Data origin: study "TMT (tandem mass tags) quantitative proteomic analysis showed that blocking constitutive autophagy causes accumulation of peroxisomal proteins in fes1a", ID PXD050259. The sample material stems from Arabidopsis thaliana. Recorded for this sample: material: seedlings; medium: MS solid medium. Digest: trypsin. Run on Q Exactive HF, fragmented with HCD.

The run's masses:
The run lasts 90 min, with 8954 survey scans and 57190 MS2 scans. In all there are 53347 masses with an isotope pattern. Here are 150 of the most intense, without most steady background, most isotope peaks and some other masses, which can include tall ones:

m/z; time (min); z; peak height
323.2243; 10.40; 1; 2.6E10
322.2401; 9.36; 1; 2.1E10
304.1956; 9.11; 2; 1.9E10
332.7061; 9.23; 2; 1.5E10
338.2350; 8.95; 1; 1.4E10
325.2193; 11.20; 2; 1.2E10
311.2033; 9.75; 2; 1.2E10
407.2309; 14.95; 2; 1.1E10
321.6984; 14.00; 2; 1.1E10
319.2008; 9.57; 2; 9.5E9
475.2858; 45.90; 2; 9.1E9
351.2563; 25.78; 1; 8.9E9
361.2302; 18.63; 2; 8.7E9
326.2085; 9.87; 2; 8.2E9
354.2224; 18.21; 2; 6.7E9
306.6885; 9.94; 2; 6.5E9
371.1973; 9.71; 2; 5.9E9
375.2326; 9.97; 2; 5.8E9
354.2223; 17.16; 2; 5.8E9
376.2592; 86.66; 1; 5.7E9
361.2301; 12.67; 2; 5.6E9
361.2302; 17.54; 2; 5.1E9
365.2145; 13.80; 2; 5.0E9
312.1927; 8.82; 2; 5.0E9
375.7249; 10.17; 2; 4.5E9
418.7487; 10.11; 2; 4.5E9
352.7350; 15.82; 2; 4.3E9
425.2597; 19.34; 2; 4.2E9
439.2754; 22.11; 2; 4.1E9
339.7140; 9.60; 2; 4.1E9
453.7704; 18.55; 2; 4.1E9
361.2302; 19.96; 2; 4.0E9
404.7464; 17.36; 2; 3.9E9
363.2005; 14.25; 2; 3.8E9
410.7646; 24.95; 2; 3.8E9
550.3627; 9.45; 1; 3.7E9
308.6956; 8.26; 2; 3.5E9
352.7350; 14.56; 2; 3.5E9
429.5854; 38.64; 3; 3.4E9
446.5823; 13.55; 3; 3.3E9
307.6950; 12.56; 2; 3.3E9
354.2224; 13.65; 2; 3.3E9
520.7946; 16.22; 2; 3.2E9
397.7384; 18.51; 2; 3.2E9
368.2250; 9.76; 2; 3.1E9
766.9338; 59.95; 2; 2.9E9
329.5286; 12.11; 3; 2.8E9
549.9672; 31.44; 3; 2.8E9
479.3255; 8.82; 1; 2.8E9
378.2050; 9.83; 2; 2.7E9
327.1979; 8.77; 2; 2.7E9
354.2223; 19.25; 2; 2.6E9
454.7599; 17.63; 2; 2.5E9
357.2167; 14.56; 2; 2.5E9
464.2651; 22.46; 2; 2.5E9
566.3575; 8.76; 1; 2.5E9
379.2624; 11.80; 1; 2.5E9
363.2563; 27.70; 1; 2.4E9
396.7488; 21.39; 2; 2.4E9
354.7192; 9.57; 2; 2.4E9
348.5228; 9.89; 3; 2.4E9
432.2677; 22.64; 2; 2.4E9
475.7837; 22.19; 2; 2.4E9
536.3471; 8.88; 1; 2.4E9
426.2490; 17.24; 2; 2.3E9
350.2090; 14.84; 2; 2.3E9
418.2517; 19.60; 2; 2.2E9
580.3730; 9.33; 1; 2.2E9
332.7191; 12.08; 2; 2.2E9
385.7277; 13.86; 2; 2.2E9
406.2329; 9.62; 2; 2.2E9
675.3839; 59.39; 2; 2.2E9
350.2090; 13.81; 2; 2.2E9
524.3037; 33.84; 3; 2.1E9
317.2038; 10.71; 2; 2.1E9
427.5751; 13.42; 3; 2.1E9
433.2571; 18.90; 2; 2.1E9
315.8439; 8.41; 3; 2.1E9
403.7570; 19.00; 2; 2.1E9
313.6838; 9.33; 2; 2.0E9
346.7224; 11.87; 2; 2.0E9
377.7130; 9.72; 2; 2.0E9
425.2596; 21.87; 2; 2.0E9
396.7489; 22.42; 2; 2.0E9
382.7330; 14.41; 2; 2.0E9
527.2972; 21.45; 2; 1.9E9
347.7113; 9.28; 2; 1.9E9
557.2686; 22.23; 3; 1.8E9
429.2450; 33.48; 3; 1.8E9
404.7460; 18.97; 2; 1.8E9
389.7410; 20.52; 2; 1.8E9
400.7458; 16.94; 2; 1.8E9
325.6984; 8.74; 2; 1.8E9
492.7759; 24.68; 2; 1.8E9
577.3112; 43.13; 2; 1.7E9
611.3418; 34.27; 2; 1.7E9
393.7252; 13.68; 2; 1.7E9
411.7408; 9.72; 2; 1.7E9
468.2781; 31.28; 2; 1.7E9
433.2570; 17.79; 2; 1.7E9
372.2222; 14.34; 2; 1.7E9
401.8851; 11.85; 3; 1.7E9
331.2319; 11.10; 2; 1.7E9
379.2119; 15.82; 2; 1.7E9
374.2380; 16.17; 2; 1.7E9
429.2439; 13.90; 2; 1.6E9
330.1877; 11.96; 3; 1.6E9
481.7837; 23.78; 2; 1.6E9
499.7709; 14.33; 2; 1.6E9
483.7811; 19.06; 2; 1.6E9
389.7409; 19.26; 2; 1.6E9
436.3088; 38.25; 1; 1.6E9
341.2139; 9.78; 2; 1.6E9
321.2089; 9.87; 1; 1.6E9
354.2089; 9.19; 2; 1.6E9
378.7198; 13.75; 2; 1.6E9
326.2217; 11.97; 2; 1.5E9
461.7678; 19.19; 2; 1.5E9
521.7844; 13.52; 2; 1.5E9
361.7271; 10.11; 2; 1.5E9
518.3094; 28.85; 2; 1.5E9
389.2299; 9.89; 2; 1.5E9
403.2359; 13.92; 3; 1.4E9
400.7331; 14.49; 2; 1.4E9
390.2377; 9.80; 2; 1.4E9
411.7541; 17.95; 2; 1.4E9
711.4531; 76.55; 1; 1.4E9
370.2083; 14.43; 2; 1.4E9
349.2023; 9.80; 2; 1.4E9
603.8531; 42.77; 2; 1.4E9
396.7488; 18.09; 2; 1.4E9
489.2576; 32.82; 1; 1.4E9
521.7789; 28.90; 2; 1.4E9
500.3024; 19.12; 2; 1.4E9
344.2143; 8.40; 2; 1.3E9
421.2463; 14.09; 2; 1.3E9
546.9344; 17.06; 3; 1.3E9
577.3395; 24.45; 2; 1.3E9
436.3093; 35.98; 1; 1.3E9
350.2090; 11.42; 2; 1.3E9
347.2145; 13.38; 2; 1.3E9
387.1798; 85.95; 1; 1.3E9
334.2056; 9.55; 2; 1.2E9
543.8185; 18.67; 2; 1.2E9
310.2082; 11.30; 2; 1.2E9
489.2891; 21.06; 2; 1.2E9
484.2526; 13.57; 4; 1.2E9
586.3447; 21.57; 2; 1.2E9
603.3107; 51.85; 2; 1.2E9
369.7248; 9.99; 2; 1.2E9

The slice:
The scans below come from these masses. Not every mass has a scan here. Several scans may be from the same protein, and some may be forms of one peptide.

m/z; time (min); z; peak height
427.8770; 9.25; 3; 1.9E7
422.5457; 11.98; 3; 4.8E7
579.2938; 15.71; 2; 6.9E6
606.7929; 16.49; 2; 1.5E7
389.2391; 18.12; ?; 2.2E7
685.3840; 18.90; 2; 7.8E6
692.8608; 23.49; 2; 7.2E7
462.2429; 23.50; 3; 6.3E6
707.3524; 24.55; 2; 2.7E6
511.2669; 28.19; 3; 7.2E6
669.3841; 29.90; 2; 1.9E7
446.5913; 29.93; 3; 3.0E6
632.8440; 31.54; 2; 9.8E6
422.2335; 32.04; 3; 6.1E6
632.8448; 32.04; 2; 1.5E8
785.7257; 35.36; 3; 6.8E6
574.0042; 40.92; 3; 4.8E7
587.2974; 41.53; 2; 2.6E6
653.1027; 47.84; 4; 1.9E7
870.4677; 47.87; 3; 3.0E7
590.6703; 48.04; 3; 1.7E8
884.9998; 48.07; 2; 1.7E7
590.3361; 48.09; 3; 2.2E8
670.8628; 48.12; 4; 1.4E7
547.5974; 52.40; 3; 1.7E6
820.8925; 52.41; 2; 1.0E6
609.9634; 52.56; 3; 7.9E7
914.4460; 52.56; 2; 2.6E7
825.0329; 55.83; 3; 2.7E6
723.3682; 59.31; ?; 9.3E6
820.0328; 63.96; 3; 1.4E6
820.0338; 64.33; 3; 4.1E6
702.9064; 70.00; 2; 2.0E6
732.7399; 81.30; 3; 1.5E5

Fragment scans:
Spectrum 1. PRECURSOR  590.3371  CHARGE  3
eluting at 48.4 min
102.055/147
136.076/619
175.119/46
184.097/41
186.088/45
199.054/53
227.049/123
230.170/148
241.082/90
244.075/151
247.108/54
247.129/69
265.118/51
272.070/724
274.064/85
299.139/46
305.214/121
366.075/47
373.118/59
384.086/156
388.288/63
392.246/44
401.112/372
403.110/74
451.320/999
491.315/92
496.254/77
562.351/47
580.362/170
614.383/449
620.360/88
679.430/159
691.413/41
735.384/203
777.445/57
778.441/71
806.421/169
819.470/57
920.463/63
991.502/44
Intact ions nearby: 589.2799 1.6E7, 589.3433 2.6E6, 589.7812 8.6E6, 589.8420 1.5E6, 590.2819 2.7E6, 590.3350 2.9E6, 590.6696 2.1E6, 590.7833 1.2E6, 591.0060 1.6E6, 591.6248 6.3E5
Candidate sequences:
1. [TMTpro]-SVEDANAVVEK[TMTpro] | firm, 99%
From: Clustered mitochondria protein homolog (AT9943_LOCUS13402, A0A7G2EQQ3)
Peak identities: 102.055 is imm(E); 305.214 is tag ion; 392.246 is b1; 451.320 is y1; 491.315 is b2; 562.351 is y2-H2O; 580.362 is y2; 620.360 is b3; 679.430 is y3; 735.384 is b4; 806.421 is b5; 920.463 is b6; 991.502 is b7

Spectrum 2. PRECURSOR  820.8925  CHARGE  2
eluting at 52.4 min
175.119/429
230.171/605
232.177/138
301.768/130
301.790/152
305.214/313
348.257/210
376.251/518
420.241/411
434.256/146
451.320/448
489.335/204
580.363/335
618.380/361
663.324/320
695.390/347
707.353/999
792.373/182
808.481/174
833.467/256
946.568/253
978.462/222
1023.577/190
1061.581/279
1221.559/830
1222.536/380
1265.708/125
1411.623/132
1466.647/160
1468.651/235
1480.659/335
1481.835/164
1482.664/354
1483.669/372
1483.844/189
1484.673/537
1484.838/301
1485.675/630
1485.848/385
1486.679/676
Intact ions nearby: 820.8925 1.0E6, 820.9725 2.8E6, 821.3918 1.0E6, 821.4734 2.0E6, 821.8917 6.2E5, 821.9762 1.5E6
Candidate sequences:
1. [TMTpro]-DWNEELQSC[Carbamidomethyl]R | good, 90%
From: Clustered mitochondria protein homolog (AT9943_LOCUS13402, A0A7G2EQQ3)
Peak identities: 175.119 is y1; 305.214 is tag ion; 420.241 is b1; 663.324 is y5; 792.373 is y6; 978.462 is b5; 1466.647 is b9
Probably co-isolated: [TMTpro]-ALESQIDEK[TMTpro], charge 2, m/z 820.97; its peaks: 451.320 is y1; 489.335 is b2; 580.363 is y2; 618.380 is b3; 695.390 is y3; 833.467 is b5; 1061.581 is b7

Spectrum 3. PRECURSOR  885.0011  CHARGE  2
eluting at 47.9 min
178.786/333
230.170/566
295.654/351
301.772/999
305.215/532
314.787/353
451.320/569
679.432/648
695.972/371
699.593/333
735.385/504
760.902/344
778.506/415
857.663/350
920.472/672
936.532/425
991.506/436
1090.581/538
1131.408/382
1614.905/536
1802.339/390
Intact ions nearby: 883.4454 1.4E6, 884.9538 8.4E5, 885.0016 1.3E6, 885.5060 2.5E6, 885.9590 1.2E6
The same neutral mass as scan 1, at another charge and at about the same time. Recurring here: that scan's b4, b6, b7, y1 and y3.
Candidate sequences:
1. [TMTpro]-SVEDANAVVEK[TMTpro] | firm, 99%
From: Clustered mitochondria protein homolog (AT9943_LOCUS13402, A0A7G2EQQ3)
Peak identities: 305.215 is tag ion; 451.320 is y1; 679.432 is y3; 735.385 is b4; 778.506 is y4; 920.472 is b6; 991.506 is b7; 1090.581 is b8

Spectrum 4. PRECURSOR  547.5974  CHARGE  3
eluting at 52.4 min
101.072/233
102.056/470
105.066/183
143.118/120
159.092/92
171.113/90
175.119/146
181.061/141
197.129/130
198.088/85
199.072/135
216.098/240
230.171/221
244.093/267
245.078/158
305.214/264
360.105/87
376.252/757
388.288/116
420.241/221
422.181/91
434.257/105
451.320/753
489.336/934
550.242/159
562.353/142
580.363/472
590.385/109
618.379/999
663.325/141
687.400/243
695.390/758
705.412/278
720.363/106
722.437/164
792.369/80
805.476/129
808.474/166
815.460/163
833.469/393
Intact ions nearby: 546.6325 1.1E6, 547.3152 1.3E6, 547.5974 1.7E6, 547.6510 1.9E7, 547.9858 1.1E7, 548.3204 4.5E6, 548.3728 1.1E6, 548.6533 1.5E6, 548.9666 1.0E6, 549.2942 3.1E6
The same neutral mass as scan 2, in a different charge state and at about the same time. Shared peaks include scan 2's b1, y1, y5 and y6.
Candidate sequences:
1. [TMTpro]-DWNEELQSC[Carbamidomethyl]R | good, 90%
From: Clustered mitochondria protein homolog (AT9943_LOCUS13402, A0A7G2EQQ3)
Peak identities: 101.072 is imm(Q); 102.056 is imm(E); 159.092 is imm(W); 175.119 is y1; 305.214 is tag ion; 420.241 is b1; 422.181 is y3; 550.242 is y4; 663.325 is y5; 720.363 is b3; 792.369 is y6

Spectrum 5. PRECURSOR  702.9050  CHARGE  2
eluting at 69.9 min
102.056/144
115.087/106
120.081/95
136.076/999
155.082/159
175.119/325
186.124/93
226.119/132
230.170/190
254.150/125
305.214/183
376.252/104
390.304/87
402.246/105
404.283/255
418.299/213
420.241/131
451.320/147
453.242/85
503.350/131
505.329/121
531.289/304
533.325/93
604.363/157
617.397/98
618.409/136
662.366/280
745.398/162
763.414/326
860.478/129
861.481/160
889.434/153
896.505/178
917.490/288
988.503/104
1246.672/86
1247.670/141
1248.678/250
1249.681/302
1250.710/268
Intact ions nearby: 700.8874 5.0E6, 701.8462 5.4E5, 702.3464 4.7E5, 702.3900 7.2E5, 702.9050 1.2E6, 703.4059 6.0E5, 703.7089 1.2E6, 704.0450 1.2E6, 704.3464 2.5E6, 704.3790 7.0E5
Candidate sequences:
1. [TMTpro]-LLEVDENLR | firm, 99%
From: Protein phosphatase 2C and cyclic nucleotide-binding/kinase domain-containing protein (At2g20050/At2g20040, Q9SL76)
Peak identities: 102.056 is imm(E); 175.119 is y1; 305.214 is tag ion; 390.304 is a1; 402.246 is y3; 418.299 is b1; 531.289 is y4

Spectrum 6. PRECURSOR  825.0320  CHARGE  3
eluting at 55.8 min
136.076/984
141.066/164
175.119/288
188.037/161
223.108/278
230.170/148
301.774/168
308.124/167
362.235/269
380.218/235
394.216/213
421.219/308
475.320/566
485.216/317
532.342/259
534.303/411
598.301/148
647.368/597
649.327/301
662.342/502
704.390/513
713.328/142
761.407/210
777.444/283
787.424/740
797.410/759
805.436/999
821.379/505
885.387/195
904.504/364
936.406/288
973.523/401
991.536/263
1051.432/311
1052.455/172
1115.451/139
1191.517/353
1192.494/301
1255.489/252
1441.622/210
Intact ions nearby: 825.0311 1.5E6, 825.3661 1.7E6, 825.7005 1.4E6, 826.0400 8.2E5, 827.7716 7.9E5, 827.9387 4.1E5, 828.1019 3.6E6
Candidate sequences:
1. [TMTpro]-GIGDGTVSYGM[Oxidation]DDGDDIYM[Oxidation]R | firm, 99%
From: Ubiquitin-conjugating enzyme E2 variant 1D (UEV1D, Q9SVD7) (or a close relative)
Peak identities: 136.076 is imm(Y); 175.119 is y1; 308.124 is int. SYG; 362.235 is b1; 421.219 is y3-CH4SO; 475.320 is b2; 485.216 is y3; 532.342 is b3; 534.303 is y4-CH4SO; 598.301 is y4; 647.368 is b4; 649.327 is y5-CH4SO; 704.390 is b5; 713.328 is y5; 777.444 is a6; 787.424 is b6-H2O; 805.436 is b6; 821.379 is y7-CH4SO; 904.504 is b7; 936.406 is y8-CH4SO; 973.523 is b8-H2O; 991.536 is b8; 1051.432 is y9-CH4SO; 1255.489 is y11-CH4SO

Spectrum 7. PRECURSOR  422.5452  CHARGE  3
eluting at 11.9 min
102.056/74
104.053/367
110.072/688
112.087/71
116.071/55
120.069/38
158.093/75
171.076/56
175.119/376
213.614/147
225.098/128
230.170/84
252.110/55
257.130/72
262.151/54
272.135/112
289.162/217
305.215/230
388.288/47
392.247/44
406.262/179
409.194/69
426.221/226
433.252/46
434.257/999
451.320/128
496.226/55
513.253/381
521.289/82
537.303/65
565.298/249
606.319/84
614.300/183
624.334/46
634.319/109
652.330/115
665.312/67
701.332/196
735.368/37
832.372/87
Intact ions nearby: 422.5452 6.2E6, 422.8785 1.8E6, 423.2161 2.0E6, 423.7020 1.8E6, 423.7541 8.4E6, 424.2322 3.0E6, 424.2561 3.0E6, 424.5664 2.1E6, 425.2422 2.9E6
Candidate sequences:
1. [TMTpro]-EMSTSHNR | firm, 99%
From: Ubiquitin-conjugating enzyme E2 variant 1D (UEV1D, Q9SVD7)
Peak identities: 102.056 is imm(E); 104.053 is imm(M); 110.072 is imm(H); 112.087 is imm(R-NH3); 158.093 is y1-NH3; 175.119 is y1; 213.614 is y3²⁺; 225.098 is int. SH; 252.110 is int. HN; 257.130 is y4²⁺; 272.135 is y2-NH3; 289.162 is y2; 305.215 is tag ion; 406.262 is a1; 409.194 is y3-NH3; 426.221 is y3; 434.257 is b1; 496.226 is y4-NH3; 513.253 is y4; 537.303 is a2; 565.298 is b2; 614.300 is y5; 624.334 is a3; 634.319 is b3-H2O; 652.330 is b3; 701.332 is y6; 735.368 is b4-H2O; 832.372 is y7

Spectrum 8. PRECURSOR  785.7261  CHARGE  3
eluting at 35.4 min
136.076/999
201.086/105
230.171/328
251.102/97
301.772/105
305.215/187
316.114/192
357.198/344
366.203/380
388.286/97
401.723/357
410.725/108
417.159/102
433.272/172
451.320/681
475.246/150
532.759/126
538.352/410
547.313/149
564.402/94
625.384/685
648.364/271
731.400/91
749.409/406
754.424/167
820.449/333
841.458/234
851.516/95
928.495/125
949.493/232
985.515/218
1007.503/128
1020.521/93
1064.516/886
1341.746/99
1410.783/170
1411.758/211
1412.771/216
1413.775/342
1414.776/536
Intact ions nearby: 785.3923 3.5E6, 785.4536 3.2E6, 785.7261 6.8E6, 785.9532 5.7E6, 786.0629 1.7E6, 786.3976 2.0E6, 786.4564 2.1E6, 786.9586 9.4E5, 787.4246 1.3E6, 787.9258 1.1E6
Candidate sequences:
1. [TMTpro]-QNTTAEDYAAGSSESSK[TMTpro] picked at isotope +1 | firm, 99%
From: Clustered mitochondria protein homolog (AT9943_LOCUS13402, A0A7G2EQQ3)
Peak identities: 136.076 is imm(Y); 201.086 is int. AE; 305.215 is tag ion; 316.114 is int. AED; 417.159 is int. TAED; 433.272 is b1; 451.320 is y1; 538.352 is y2; 547.313 is b2; 625.384 is y3; 648.364 is b3; 731.400 is b4-H2O; 749.409 is b4; 754.424 is y4; 820.449 is b5; 841.458 is y5; 928.495 is y6; 949.493 is b6; 985.515 is y7; 1064.516 is b7

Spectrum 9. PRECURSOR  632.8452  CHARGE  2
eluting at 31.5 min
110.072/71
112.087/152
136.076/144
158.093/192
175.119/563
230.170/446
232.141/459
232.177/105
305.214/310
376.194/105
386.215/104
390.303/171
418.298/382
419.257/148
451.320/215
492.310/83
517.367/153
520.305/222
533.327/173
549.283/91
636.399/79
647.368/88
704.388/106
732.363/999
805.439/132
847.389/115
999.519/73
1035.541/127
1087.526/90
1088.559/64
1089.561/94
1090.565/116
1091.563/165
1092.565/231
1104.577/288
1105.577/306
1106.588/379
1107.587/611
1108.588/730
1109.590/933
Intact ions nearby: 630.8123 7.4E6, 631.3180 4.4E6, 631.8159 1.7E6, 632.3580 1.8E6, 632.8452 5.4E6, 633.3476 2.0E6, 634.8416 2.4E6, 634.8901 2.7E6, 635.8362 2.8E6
Candidate sequences:
1. [TMTpro]-LN[Deamidated]GNTVEGR | firm, 99%
From: Clustered mitochondria protein homolog (AT9943_LOCUS13402, A0A7G2EQQ3)
Peak identities: 112.087 is imm(R-NH3); 158.093 is y1-NH3; 175.119 is y1; 232.141 is y2; 305.214 is tag ion; 390.303 is a1; 418.298 is b1; 533.327 is b2; 704.388 is b4; 732.363 is y7; 805.439 is b5; 847.389 is y8; 1090.565 is b8

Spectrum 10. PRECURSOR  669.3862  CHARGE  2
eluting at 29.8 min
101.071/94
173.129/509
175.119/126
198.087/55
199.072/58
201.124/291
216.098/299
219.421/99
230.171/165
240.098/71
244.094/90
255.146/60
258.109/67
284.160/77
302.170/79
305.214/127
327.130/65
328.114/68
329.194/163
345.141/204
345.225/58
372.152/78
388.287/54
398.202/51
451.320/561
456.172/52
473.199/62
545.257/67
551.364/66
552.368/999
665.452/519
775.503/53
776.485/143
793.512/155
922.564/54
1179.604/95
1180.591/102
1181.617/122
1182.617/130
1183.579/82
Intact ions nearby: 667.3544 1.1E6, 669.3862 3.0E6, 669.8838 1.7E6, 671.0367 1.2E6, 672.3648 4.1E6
Candidate sequences:
1. TVTNEQLTK[TMTpro] | firm, 99%
From: Clustered mitochondria protein homolog (AT9943_LOCUS13402, A0A7G2EQQ3)
Peak identities: 101.071 is imm(Q); 173.129 is a2; 198.087 is int. TN-H2O; 201.124 is b2; 216.098 is int. TN; 240.098 is int. EQ-H2O; 244.094 is int. NE; 258.109 is int. EQ; 284.160 is b3-H2O; 302.170 is b3; 305.214 is tag ion; 327.130 is int. TNE-H2O; 345.141 is int. TNE; 372.152 is int. NEQ; 398.202 is b4-H2O; 451.320 is y1; 473.199 is int. TNEQ; 545.257 is b5; 552.368 is y2; 665.452 is y3; 775.503 is y4-H2O; 776.485 is y4-NH3; 793.512 is y4

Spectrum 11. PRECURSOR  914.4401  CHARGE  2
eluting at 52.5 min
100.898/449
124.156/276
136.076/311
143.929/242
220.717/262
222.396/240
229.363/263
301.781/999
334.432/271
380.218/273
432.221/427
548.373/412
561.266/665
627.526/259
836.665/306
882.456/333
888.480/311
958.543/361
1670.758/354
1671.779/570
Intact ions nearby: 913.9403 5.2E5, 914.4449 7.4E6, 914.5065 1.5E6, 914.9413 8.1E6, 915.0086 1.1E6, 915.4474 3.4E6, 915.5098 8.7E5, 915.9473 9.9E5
Candidate sequences:
1. [TMTpro]-SGIYYYTDEQER | good, 90%
From: Peptide methionine sulfoxide reductase A4, chloroplastic (MSR4, P54150)
Peak identities: 136.076 is imm(Y); 432.221 is y3; 561.266 is y4; 888.480 is b5

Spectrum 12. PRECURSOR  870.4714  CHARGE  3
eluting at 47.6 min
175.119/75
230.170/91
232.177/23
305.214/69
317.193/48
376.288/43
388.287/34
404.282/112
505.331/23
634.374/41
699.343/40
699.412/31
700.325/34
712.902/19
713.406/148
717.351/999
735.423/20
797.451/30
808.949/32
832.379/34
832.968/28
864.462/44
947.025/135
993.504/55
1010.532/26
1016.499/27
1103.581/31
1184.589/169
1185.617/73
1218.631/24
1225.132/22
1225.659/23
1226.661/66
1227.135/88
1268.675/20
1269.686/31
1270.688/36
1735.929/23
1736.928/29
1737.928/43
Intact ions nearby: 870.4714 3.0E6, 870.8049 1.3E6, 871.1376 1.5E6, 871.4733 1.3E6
Candidate sequences:
1. [TMTpro]-VTETEEK[TMTpro]PAALDPSSEAAR | firm, 99%
From: Clustered mitochondria protein homolog (AT9943_LOCUS13402, A0A7G2EQQ3)
Peak identities: 175.119 is y1; 305.214 is tag ion; 317.193 is y3; 376.288 is a1; 404.282 is b1; 505.331 is b2; 634.374 is b3; 699.343 is y7-H2O; 700.325 is y7-NH3; 713.406 is b7²⁺; 717.351 is y7; 735.423 is b4; 797.451 is b9²⁺; 808.949 is y13²⁺; 832.379 is y8; 832.968 is b10²⁺; 864.462 is b5; 947.025 is b12²⁺; 993.504 is b6; 1016.499 is y10; 1184.589 is y12

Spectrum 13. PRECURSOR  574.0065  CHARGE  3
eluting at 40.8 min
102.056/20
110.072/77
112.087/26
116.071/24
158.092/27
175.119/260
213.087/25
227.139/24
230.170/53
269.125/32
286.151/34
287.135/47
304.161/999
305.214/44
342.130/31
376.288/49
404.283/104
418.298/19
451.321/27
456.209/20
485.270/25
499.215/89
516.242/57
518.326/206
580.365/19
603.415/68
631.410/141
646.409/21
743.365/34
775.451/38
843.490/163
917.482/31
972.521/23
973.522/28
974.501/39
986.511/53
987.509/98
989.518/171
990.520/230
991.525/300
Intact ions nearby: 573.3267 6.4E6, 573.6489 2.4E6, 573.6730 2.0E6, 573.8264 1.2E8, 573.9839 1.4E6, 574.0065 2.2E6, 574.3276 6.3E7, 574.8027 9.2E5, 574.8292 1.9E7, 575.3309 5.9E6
Candidate sequences:
1. [TMTpro]-LVEEHGAVEK[TMTpro] picked at isotope +1 | fair, 80%
From: Clustered mitochondria protein homolog (AT9943_LOCUS13402, A0A7G2EQQ3), if the peptide is right
Peak identities: 102.056 is imm(E); 110.072 is imm(H); 305.214 is tag ion; 418.298 is b1; 451.321 is y1; 485.270 is b6²⁺; 580.365 is y2; 646.409 is b3; 775.451 is b4

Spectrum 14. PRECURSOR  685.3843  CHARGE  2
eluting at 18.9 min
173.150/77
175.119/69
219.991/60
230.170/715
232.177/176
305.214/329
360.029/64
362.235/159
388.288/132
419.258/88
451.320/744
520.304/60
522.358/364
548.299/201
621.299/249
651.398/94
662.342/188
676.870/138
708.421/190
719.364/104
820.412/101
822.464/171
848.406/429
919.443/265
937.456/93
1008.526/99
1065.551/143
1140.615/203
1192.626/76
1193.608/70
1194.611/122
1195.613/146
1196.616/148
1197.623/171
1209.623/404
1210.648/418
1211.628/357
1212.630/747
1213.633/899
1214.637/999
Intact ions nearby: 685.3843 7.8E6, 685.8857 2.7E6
Candidate sequences:
1. [TMTpro]-GGENGEAK[TMTpro] | firm, 99%
From: Clustered mitochondria protein homolog (AT9943_LOCUS13402, A0A7G2EQQ3)
Peak identities: 305.214 is tag ion; 362.235 is b1; 419.258 is b2; 451.320 is y1; 520.304 is a3; 522.358 is y2; 548.299 is b3; 651.398 is y3; 662.342 is b4; 676.870 is precursor-NH3²⁺; 708.421 is y4; 719.364 is b5; 820.412 is a6; 822.464 is y5; 848.406 is b6; 919.443 is b7; 1008.526 is y7

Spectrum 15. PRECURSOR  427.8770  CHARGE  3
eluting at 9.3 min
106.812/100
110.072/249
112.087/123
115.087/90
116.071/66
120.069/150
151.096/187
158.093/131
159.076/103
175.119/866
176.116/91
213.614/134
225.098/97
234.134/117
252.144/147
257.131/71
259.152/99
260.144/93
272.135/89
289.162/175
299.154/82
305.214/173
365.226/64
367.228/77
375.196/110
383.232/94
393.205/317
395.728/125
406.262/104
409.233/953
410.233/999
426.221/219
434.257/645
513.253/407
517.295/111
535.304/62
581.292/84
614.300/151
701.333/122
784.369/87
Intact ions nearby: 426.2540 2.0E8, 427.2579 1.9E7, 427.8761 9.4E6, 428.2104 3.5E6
Against scan 7, this peptide measures about 16.00 Da heavier. Shared peaks include scan 7's y1, y2, y3, y3²⁺, y4, y4²⁺, y5 and y6. Moved by the same mass: scan 7's b2 to 581.292.
Candidate sequences:
1. [TMTpro]-EM[Oxidation]STSHNR | firm, 99%
From: Ubiquitin-conjugating enzyme E2 variant 1D (UEV1D, Q9SVD7)
Peak identities: 110.072 is imm(H); 112.087 is imm(R-NH3); 158.093 is y1-NH3; 175.119 is y1; 213.614 is y3²⁺; 225.098 is int. SH; 257.131 is y4²⁺; 272.135 is y2-NH3; 289.162 is y2; 305.214 is tag ion; 406.262 is a1; 426.221 is y3; 434.257 is b1; 513.253 is y4; 517.295 is b2-CH4SO; 581.292 is b2; 614.300 is y5; 701.333 is y6; 784.369 is y7-CH4SO

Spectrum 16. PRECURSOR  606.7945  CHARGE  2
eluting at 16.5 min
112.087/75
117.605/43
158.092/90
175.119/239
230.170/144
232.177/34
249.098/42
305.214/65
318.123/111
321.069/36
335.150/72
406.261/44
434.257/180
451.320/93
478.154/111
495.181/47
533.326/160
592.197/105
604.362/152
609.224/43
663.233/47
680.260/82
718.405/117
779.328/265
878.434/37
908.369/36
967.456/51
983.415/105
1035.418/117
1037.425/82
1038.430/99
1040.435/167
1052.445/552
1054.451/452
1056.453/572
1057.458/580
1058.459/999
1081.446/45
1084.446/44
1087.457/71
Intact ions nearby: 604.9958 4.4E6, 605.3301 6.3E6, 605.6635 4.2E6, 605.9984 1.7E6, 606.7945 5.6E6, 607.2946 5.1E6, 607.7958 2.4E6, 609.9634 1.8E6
Candidate sequences:
1. [TMTpro]-EVANC[Carbamidomethyl]C[Carbamidomethyl]R | firm, 99%
From: Clustered mitochondria protein homolog (AT9943_LOCUS13402, A0A7G2EQQ3)
Peak identities: 112.087 is imm(R-NH3); 158.092 is y1-NH3; 175.119 is y1; 305.214 is tag ion; 318.123 is y2-NH3; 335.150 is y2; 406.261 is a1; 434.257 is b1; 478.154 is y3-NH3; 495.181 is y3; 533.326 is b2; 592.197 is y4-NH3; 604.362 is b3; 609.224 is y4; 663.233 is y5-NH3; 680.260 is y5; 718.405 is b4; 779.328 is y6; 878.434 is b5

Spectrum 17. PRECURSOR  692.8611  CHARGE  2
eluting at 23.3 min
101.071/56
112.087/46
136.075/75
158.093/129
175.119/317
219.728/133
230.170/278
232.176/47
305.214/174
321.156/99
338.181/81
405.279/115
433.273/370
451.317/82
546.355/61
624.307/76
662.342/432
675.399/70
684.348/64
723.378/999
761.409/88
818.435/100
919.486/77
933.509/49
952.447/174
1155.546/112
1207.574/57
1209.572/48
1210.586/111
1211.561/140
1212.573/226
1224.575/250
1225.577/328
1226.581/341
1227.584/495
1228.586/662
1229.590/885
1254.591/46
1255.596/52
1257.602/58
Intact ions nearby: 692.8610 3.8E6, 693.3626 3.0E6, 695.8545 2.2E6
Candidate sequences:
1. [TMTpro]-QGGDVGTQYR | firm, 99%
From: Peptide methionine sulfoxide reductase A4, chloroplastic (MSR4, P54150)
Peak identities: 101.071 is imm(Q); 112.087 is imm(R-NH3); 136.075 is imm(Y); 158.093 is y1-NH3; 175.119 is y1; 305.214 is tag ion; 321.156 is y2-NH3; 338.181 is y2; 405.279 is a1; 433.273 is b1; 624.307 is y5; 662.342 is b4; 684.348 is precursor-NH3²⁺; 723.378 is y6; 761.409 is b5; 818.435 is b6; 919.486 is b7; 952.447 is y9; 1210.586 is b9

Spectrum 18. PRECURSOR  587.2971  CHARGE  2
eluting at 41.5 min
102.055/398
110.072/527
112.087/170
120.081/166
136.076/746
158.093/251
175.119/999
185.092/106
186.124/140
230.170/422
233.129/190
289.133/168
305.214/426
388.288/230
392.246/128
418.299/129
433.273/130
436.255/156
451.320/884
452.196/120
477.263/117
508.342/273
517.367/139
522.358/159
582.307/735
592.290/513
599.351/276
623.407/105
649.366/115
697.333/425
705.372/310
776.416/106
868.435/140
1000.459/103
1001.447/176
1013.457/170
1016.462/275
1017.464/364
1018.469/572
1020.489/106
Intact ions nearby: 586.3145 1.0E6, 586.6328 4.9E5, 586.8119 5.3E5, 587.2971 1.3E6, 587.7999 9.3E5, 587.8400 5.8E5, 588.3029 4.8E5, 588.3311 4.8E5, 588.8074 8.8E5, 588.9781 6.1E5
Candidate sequences:
1. [TMTpro]-GDDIYMR | firm, 99%
From: Ubiquitin-conjugating enzyme E2 variant 1D (UEV1D, Q9SVD7) (or a close relative)
Peak identities: 112.087 is imm(R-NH3); 136.076 is imm(Y); 158.093 is y1-NH3; 175.119 is y1; 289.133 is y2-NH3; 305.214 is tag ion; 452.196 is y3-NH3; 477.263 is b2; 582.307 is y4; 592.290 is b3; 697.333 is y5; 705.372 is b4; 868.435 is b5

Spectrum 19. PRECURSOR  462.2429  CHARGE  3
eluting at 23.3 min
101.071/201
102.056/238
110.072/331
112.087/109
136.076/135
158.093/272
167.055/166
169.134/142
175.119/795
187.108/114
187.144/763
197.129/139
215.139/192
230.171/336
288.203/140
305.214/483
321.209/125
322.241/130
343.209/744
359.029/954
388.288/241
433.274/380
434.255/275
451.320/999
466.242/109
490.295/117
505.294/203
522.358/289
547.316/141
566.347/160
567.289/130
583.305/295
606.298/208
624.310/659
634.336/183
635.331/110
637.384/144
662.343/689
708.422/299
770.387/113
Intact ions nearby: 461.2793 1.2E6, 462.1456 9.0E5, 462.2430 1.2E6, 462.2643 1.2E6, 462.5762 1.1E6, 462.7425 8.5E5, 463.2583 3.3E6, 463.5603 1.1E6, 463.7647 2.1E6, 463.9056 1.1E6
Same neutral mass as scan 17, at another charge and at about the same time. The peaks in common include that scan's b1, b4, y1 and y5.
Candidate sequences:
1. [TMTpro]-QGGDVGTQYR | firm, 99%
From: Peptide methionine sulfoxide reductase A4, chloroplastic (MSR4, P54150)
Peak identities: 101.071 is imm(Q); 112.087 is imm(R-NH3); 136.076 is imm(Y); 158.093 is y1-NH3; 175.119 is y1; 305.214 is tag ion; 433.274 is b1; 466.242 is y3; 490.295 is b2; 547.316 is b3; 567.289 is y4; 606.298 is y5-H2O; 624.310 is y5; 662.343 is b4

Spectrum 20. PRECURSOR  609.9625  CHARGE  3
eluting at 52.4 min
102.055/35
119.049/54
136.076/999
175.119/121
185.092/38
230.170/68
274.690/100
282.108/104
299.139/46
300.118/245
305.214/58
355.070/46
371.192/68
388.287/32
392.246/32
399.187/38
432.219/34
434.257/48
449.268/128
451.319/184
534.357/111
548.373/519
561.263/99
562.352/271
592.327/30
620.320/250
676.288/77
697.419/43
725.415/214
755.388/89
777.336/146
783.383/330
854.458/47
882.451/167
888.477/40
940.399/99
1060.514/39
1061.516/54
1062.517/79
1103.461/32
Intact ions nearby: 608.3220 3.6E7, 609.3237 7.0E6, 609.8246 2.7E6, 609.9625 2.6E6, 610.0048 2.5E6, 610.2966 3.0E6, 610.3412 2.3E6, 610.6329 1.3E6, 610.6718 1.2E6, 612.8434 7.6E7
The same neutral mass as scan 11, at another charge and at about the same time. Shared peaks include that scan's b5, y3 and y4.
Candidate sequences:
1. [TMTpro]-SGIYYYTDEQER | firm, 99%
From: Peptide methionine sulfoxide reductase A4, chloroplastic (MSR4, P54150)
Peak identities: 102.055 is imm(E); 136.076 is imm(Y); 175.119 is y1; 305.214 is tag ion; 392.246 is b1; 432.219 is y3; 449.268 is b2; 534.357 is a3; 561.263 is y4; 562.352 is b3; 676.288 is y5; 697.419 is a4; 725.415 is b4; 777.336 is y6; 888.477 is b5; 940.399 is y7; 1103.461 is y8

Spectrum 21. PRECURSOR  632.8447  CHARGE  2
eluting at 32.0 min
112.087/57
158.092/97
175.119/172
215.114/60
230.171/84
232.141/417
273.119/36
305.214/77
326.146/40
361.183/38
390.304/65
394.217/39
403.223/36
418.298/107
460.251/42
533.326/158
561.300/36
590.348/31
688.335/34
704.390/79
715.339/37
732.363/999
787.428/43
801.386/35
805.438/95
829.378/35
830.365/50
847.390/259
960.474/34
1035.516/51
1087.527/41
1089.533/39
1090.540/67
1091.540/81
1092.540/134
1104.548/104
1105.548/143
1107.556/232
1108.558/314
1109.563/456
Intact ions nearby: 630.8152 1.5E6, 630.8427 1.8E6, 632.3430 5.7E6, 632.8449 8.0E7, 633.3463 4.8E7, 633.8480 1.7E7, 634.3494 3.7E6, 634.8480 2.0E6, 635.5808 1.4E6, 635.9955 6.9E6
Same precursor as scan 9. Recurring here: that scan's b1, b2, b4, b5, y1, y2, y7 and y8.
Candidate sequences:
1. [TMTpro]-LN[Deamidated]GNTVEGR | firm, 99%
From: Clustered mitochondria protein homolog (AT9943_LOCUS13402, A0A7G2EQQ3)
Peak identities: 112.087 is imm(R-NH3); 158.092 is y1-NH3; 175.119 is y1; 215.114 is y2-NH3; 232.141 is y2; 273.119 is int. GNT; 305.214 is tag ion; 361.183 is y3; 390.304 is a1; 418.298 is b1; 460.251 is y4; 533.326 is b2; 561.300 is y5; 590.348 is b3; 704.390 is b4; 715.339 is y7-NH3; 732.363 is y7; 787.428 is b5-H2O; 805.438 is b5; 829.378 is y8-H2O; 830.365 is y8-NH3; 847.390 is y8

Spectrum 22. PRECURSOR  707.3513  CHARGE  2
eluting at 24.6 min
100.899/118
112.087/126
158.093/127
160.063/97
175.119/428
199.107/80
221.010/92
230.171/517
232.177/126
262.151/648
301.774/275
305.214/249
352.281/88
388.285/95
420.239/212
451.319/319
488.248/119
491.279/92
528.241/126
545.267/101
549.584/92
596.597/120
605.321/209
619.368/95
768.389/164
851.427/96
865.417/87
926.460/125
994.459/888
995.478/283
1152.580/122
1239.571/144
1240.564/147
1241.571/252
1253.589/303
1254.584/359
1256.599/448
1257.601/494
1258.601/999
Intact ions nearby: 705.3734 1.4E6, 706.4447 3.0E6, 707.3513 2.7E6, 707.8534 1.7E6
Candidate sequences:
1. [TMTpro]-DANYTGPESR | firm, 99%
From: Clustered mitochondria protein homolog (AT9943_LOCUS13402, A0A7G2EQQ3)
Peak identities: 112.087 is imm(R-NH3); 158.093 is y1-NH3; 175.119 is y1; 262.151 is y2; 305.214 is tag ion; 420.239 is b1; 488.248 is y4; 491.279 is b2; 528.241 is y5-NH3; 545.267 is y5; 605.321 is b3; 768.389 is b4; 851.427 is b5-H2O; 926.460 is b6; 994.459 is y9; 1239.571 is b9; 1240.564 is b9 isotope

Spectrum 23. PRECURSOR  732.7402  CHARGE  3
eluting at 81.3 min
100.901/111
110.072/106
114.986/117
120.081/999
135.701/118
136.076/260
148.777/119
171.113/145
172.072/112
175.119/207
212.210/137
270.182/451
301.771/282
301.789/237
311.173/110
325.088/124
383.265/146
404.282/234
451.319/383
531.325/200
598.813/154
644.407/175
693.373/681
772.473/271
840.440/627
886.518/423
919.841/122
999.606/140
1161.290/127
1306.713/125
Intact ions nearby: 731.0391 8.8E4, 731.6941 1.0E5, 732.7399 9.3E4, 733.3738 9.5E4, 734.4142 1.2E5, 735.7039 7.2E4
Candidate sequences:
1. [TMTpro]-VSSDFVDAALNGAIGVISR picked at isotope +1 | firm, 99%
From: Clustered mitochondria protein homolog (AT9943_LOCUS13402, A0A7G2EQQ3)
Peak identities: 120.081 is imm(F); 171.113 is int. IG; 172.072 is int. NG; 175.119 is y1; 270.182 is int. IGV; 383.265 is int. IGVI; 404.282 is b1; 531.325 is y5; 644.407 is y6; 693.373 is b4; 772.473 is y8; 840.440 is b5; 886.518 is y9; 999.606 is y10

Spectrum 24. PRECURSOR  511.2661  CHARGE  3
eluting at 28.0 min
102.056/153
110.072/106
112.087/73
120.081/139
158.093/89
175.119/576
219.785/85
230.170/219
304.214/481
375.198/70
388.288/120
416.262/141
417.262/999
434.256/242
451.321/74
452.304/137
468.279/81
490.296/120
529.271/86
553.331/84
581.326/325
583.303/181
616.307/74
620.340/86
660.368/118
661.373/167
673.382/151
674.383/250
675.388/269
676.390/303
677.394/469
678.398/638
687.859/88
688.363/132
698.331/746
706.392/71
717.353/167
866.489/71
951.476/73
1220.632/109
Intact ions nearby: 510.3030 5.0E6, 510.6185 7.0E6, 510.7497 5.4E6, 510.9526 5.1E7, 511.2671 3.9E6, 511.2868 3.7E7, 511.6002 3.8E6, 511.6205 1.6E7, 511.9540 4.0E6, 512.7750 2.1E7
Candidate sequences:
1. [TMTpro]-EFPHTSPQER | firm, 99%
From: Clustered mitochondria protein homolog (AT9943_LOCUS13402, A0A7G2EQQ3)
Peak identities: 102.056 is imm(E); 110.072 is imm(H); 112.087 is imm(R-NH3); 120.081 is imm(F); 158.093 is y1-NH3; 175.119 is y1; 434.256 is b1; 529.271 is y4; 553.331 is a2; 581.326 is b2; 616.307 is y5; 660.368 is b3-H2O; 717.353 is y6; 951.476 is y8

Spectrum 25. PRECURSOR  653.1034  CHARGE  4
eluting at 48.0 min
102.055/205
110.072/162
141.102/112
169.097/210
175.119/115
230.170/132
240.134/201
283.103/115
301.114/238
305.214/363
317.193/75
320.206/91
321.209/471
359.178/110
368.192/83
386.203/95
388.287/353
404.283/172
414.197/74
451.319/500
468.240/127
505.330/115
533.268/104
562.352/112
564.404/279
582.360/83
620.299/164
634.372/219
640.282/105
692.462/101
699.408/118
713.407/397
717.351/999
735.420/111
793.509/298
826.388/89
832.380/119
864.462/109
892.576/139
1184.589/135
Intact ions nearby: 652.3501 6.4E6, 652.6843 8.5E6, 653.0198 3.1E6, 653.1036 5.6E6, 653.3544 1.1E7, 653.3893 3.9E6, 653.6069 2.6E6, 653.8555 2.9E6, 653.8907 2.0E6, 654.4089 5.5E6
The same neutral mass as scan 12, in a different charge state and at about the same time. Shared peaks include that scan's b4, b5, b7²⁺, y1, y3, y7, y8 and y12.
Candidate sequences:
1. [TMTpro]-VTETEEK[TMTpro]PAALDPSSEAAR | firm, 99%
From: Clustered mitochondria protein homolog (AT9943_LOCUS13402, A0A7G2EQQ3)
Peak identities: 102.055 is imm(E); 175.119 is y1; 240.134 is int. PAA; 305.214 is tag ion; 317.193 is y3; 359.178 is y7²⁺; 404.283 is b1; 505.330 is b2; 533.268 is y5; 620.299 is y6; 634.372 is b3; 713.407 is b7²⁺; 717.351 is y7; 735.420 is b4; 832.380 is y8; 864.462 is b5; 1184.589 is y12

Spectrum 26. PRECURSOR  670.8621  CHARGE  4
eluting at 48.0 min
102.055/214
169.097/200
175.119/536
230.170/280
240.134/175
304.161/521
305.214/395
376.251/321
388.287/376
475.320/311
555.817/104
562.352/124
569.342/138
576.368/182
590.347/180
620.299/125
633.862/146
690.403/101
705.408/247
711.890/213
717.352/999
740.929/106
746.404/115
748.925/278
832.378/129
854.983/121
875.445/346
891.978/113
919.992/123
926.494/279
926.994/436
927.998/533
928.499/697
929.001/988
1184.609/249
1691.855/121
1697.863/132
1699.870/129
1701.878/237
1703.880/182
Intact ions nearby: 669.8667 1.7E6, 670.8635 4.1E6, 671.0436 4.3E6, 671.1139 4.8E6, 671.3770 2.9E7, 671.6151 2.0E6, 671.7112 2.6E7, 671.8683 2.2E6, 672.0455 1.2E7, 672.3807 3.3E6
Relative to scan 12, the neutral mass is about 71.03 Da heavier. Shared peaks include that scan's y1, y7 and y8. Shifted by that mass, divided by the ion's charge: that scan's b1 to 475.320 (b2 here), b2 to 576.368 (b3 here), b3 to 705.408 (b4 here), b7²⁺ to 748.925 (b8²⁺ here).
Candidate sequences:
1. [TMTpro]-AVTETEEK[TMTpro]PAALDPSSEAAR | good, 90%
From: Clustered mitochondria protein homolog (AT9943_LOCUS13402, A0A7G2EQQ3)
Peak identities: 102.055 is imm(E); 175.119 is y1; 240.134 is int. PAA; 305.214 is tag ion; 376.251 is b1; 475.320 is b2; 576.368 is b3; 620.299 is y6; 705.408 is b4; 717.352 is y7; 748.925 is b8²⁺; 832.378 is y8

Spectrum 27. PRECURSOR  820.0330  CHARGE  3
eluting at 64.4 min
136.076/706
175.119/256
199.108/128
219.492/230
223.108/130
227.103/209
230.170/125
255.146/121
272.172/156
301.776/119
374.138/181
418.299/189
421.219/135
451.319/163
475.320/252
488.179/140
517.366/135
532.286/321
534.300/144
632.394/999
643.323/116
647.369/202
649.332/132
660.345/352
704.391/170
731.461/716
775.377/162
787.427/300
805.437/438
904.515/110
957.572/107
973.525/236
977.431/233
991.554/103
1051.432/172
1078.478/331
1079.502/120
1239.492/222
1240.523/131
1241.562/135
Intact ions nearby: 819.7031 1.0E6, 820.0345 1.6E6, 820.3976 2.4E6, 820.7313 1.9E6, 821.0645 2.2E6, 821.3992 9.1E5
Candidate sequences:
1. [TMTpro]-GIGDGTVSYGM[Oxidation]DDGDDIYMR picked at isotope +1 | tentative, 55%
2. [TMTpro]-GIGDGTVSYGMDDGDDIYM[Oxidation]R picked at isotope +1 | speculative, 35%
The site of the modification is ambiguous.
From: Ubiquitin-conjugating enzyme E2 variant 1D (UEV1D, Q9SVD7) (or a close relative)
Peak identities for the leading candidate: 136.076 is imm(Y); 175.119 is y1; 475.320 is b2; 647.369 is b4; 704.391 is b5; 787.427 is b6-H2O; 805.437 is b6; 904.515 is b7; 973.525 is b8-H2O; 1239.492 is y11-CH4SO

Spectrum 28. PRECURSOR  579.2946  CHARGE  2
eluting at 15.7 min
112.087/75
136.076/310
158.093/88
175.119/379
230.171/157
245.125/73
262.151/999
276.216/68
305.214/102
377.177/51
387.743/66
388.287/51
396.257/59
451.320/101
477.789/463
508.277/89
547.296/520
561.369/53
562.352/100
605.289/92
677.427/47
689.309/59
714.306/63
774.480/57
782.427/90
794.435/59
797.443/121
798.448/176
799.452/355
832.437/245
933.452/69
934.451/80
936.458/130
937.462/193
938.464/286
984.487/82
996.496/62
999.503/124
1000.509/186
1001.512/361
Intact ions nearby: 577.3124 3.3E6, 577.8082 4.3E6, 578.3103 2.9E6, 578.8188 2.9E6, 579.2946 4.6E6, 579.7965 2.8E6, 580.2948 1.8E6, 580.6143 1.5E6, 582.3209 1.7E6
Candidate sequences:
1. [TMTpro]-M[Oxidation]ETVDSR | tentative, 45%
2. [TMTpro]-M[Oxidation]TVEDSR | speculative, 15%
Another sequence also explains some of the peaks.
Peak identities for the leading candidate: 112.087 is imm(R-NH3); 158.093 is y1-NH3; 175.119 is y1; 245.125 is y2-NH3; 262.151 is y2; 305.214 is tag ion; 377.177 is y3; 547.296 is precursor-CH4SO²⁺; 689.309 is y6-NH3; 832.437 is b5-CH4SO

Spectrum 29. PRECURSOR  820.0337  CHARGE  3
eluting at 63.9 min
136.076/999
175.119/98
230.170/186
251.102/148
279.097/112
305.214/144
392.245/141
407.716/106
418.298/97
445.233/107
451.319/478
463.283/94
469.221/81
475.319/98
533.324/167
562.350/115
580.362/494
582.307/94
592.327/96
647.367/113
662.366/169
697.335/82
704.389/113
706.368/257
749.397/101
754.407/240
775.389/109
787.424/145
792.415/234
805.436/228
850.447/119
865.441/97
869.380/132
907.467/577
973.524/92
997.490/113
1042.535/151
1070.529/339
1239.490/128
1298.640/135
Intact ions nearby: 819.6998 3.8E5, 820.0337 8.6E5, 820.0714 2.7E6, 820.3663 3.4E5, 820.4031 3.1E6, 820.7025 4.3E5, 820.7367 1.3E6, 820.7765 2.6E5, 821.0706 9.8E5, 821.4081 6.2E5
Candidate sequences:
1. [TMTpro]-GIGDGTVSYGM[Oxidation]DDGDDIYMR picked at isotope +1 | good, 90%
From: Ubiquitin-conjugating enzyme E2 variant 1D (UEV1D, Q9SVD7) (or a close relative)
Peak identities: 136.076 is imm(Y); 175.119 is y1; 305.214 is tag ion; 469.221 is y3; 475.319 is b2; 582.307 is y4; 647.367 is b4; 697.335 is y5; 704.389 is b5; 787.424 is b6-H2O; 805.436 is b6; 869.380 is y7; 973.524 is b8-H2O; 1239.490 is y11-CH4SO

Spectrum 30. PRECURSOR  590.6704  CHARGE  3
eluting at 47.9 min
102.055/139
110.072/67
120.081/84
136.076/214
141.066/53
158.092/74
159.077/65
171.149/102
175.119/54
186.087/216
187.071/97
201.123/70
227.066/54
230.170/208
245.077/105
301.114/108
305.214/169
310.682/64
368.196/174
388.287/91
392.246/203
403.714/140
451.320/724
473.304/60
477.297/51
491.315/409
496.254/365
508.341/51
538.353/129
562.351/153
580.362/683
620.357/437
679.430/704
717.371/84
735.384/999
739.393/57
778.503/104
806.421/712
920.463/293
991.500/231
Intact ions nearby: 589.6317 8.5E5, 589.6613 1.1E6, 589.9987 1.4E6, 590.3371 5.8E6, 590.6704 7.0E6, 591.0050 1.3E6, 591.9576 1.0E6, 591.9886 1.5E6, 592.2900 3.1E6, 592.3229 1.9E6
Candidate sequences:
1. [TMTpro]-SVEDANAVVEK[TMTpro] picked at isotope +1 | firm, 99%
From: Clustered mitochondria protein homolog (AT9943_LOCUS13402, A0A7G2EQQ3)
Peak identities: 102.055 is imm(E); 158.092 is int. AN-CO; 159.077 is int. DA-CO; 186.087 is int. AN; 187.071 is int. DA; 227.066 is int. ED-H2O; 245.077 is int. ED; 301.114 is int. DAN; 305.214 is tag ion; 392.246 is b1; 451.320 is y1; 473.304 is b2-H2O; 491.315 is b2; 562.351 is y2-H2O; 580.362 is y2; 620.357 is b3; 679.430 is y3; 717.371 is b4-H2O; 735.384 is b4; 778.503 is y4; 806.421 is b5; 920.463 is b6; 991.500 is b7

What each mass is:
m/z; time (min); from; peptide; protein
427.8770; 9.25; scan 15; [TMTpro]-EM[Oxidation]STSHNR; UEV1D
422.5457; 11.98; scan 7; [TMTpro]-EMSTSHNR; UEV1D
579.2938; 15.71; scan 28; [TMTpro]-M[Oxidation]ETVDSR (only a guess); -
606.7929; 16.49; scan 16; [TMTpro]-EVANC[Carbamidomethyl]C[Carbamidomethyl]R; Clustered mitochondria protein homolog (A0A7G2EQQ3)
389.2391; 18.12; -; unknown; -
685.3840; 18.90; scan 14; [TMTpro]-GGENGEAK[TMTpro]; Clustered mitochondria protein homolog (A0A7G2EQQ3)
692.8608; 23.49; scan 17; [TMTpro]-QGGDVGTQYR; MSR4
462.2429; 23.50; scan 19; [TMTpro]-QGGDVGTQYR; MSR4
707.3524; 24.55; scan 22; [TMTpro]-DANYTGPESR; Clustered mitochondria protein homolog (A0A7G2EQQ3)
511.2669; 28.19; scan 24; [TMTpro]-EFPHTSPQER; Clustered mitochondria protein homolog (A0A7G2EQQ3)
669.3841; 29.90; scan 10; TVTNEQLTK[TMTpro]; Clustered mitochondria protein homolog (A0A7G2EQQ3)
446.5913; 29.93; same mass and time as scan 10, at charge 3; TVTNEQLTK[TMTpro]; Clustered mitochondria protein homolog (A0A7G2EQQ3)
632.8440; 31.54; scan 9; [TMTpro]-LN[Deamidated]GNTVEGR; Clustered mitochondria protein homolog (A0A7G2EQQ3)
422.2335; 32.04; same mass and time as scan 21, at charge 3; [TMTpro]-LN[Deamidated]GNTVEGR; Clustered mitochondria protein homolog (A0A7G2EQQ3)
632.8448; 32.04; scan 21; [TMTpro]-LN[Deamidated]GNTVEGR; Clustered mitochondria protein homolog (A0A7G2EQQ3)
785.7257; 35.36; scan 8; [TMTpro]-QNTTAEDYAAGSSESSK[TMTpro] picked at isotope +1; Clustered mitochondria protein homolog (A0A7G2EQQ3)
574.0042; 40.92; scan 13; [TMTpro]-LVEEHGAVEK[TMTpro] picked at isotope +1 (uncertain); Clustered mitochondria protein homolog (A0A7G2EQQ3), if the peptide is right
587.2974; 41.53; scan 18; [TMTpro]-GDDIYMR; UEV1D (or a close relative)
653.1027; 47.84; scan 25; [TMTpro]-VTETEEK[TMTpro]PAALDPSSEAAR; Clustered mitochondria protein homolog (A0A7G2EQQ3)
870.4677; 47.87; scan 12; [TMTpro]-VTETEEK[TMTpro]PAALDPSSEAAR; Clustered mitochondria protein homolog (A0A7G2EQQ3)
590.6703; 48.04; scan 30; [TMTpro]-SVEDANAVVEK[TMTpro] picked at isotope +1; Clustered mitochondria protein homolog (A0A7G2EQQ3)
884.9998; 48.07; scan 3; [TMTpro]-SVEDANAVVEK[TMTpro]; Clustered mitochondria protein homolog (A0A7G2EQQ3)
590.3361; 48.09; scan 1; [TMTpro]-SVEDANAVVEK[TMTpro]; Clustered mitochondria protein homolog (A0A7G2EQQ3)
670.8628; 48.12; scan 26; [TMTpro]-AVTETEEK[TMTpro]PAALDPSSEAAR; Clustered mitochondria protein homolog (A0A7G2EQQ3)
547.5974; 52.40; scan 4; [TMTpro]-DWNEELQSC[Carbamidomethyl]R; Clustered mitochondria protein homolog (A0A7G2EQQ3)
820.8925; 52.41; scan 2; [TMTpro]-DWNEELQSC[Carbamidomethyl]R; Clustered mitochondria protein homolog (A0A7G2EQQ3)
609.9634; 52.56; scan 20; [TMTpro]-SGIYYYTDEQER; MSR4
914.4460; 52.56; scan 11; [TMTpro]-SGIYYYTDEQER; MSR4
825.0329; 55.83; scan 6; [TMTpro]-GIGDGTVSYGM[Oxidation]DDGDDIYM[Oxidation]R; UEV1D (or a close relative)
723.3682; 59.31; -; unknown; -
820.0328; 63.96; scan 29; [TMTpro]-GIGDGTVSYGM[Oxidation]DDGDDIYMR picked at isotope +1; UEV1D (or a close relative)
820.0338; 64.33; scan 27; [TMTpro]-GIGDGTVSYGM[Oxidation]DDGDDIYMR picked at isotope +1 (site uncertain); UEV1D (or a close relative)
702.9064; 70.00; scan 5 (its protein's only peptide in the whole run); [TMTpro]-LLEVDENLR; At2g20050/At2g20040 (rests on one peptide)
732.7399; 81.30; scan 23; [TMTpro]-VSSDFVDAALNGAIGVISR picked at isotope +1; Clustered mitochondria protein homolog (A0A7G2EQQ3)

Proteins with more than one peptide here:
- Scans 1, 2, 3, 4, 8, 9, 10, 12, 14, 16, 21, 22, 23, 24, 25, 26 and 30: 12 peptides of Clustered mitochondria protein homolog (AT9943_LOCUS13402, A0A7G2EQQ3). These scans cover residues 437-456, 466-484, 692-701, 769-785, 1087-1093, 1357-1364, 1438-1457, 1467-1475 and 1507-1526 of its 1634 residues. Scan 13 may belong here too.
- Scans 6, 7, 15, 18, 27 and 29: 3 peptides of Ubiquitin-conjugating enzyme E2 variant 1D (UEV1D, Q9SVD7). These scans cover residues 28-47 and 128-135 of its 146 residues. 2 of the peptides could also come from a close relative.
- Scans 11, 17, 19 and 20: 2 peptides of Peptide methionine sulfoxide reductase A4, chloroplastic (MSR4, P54150). These scans cover residues 175-196 of its 258 residues.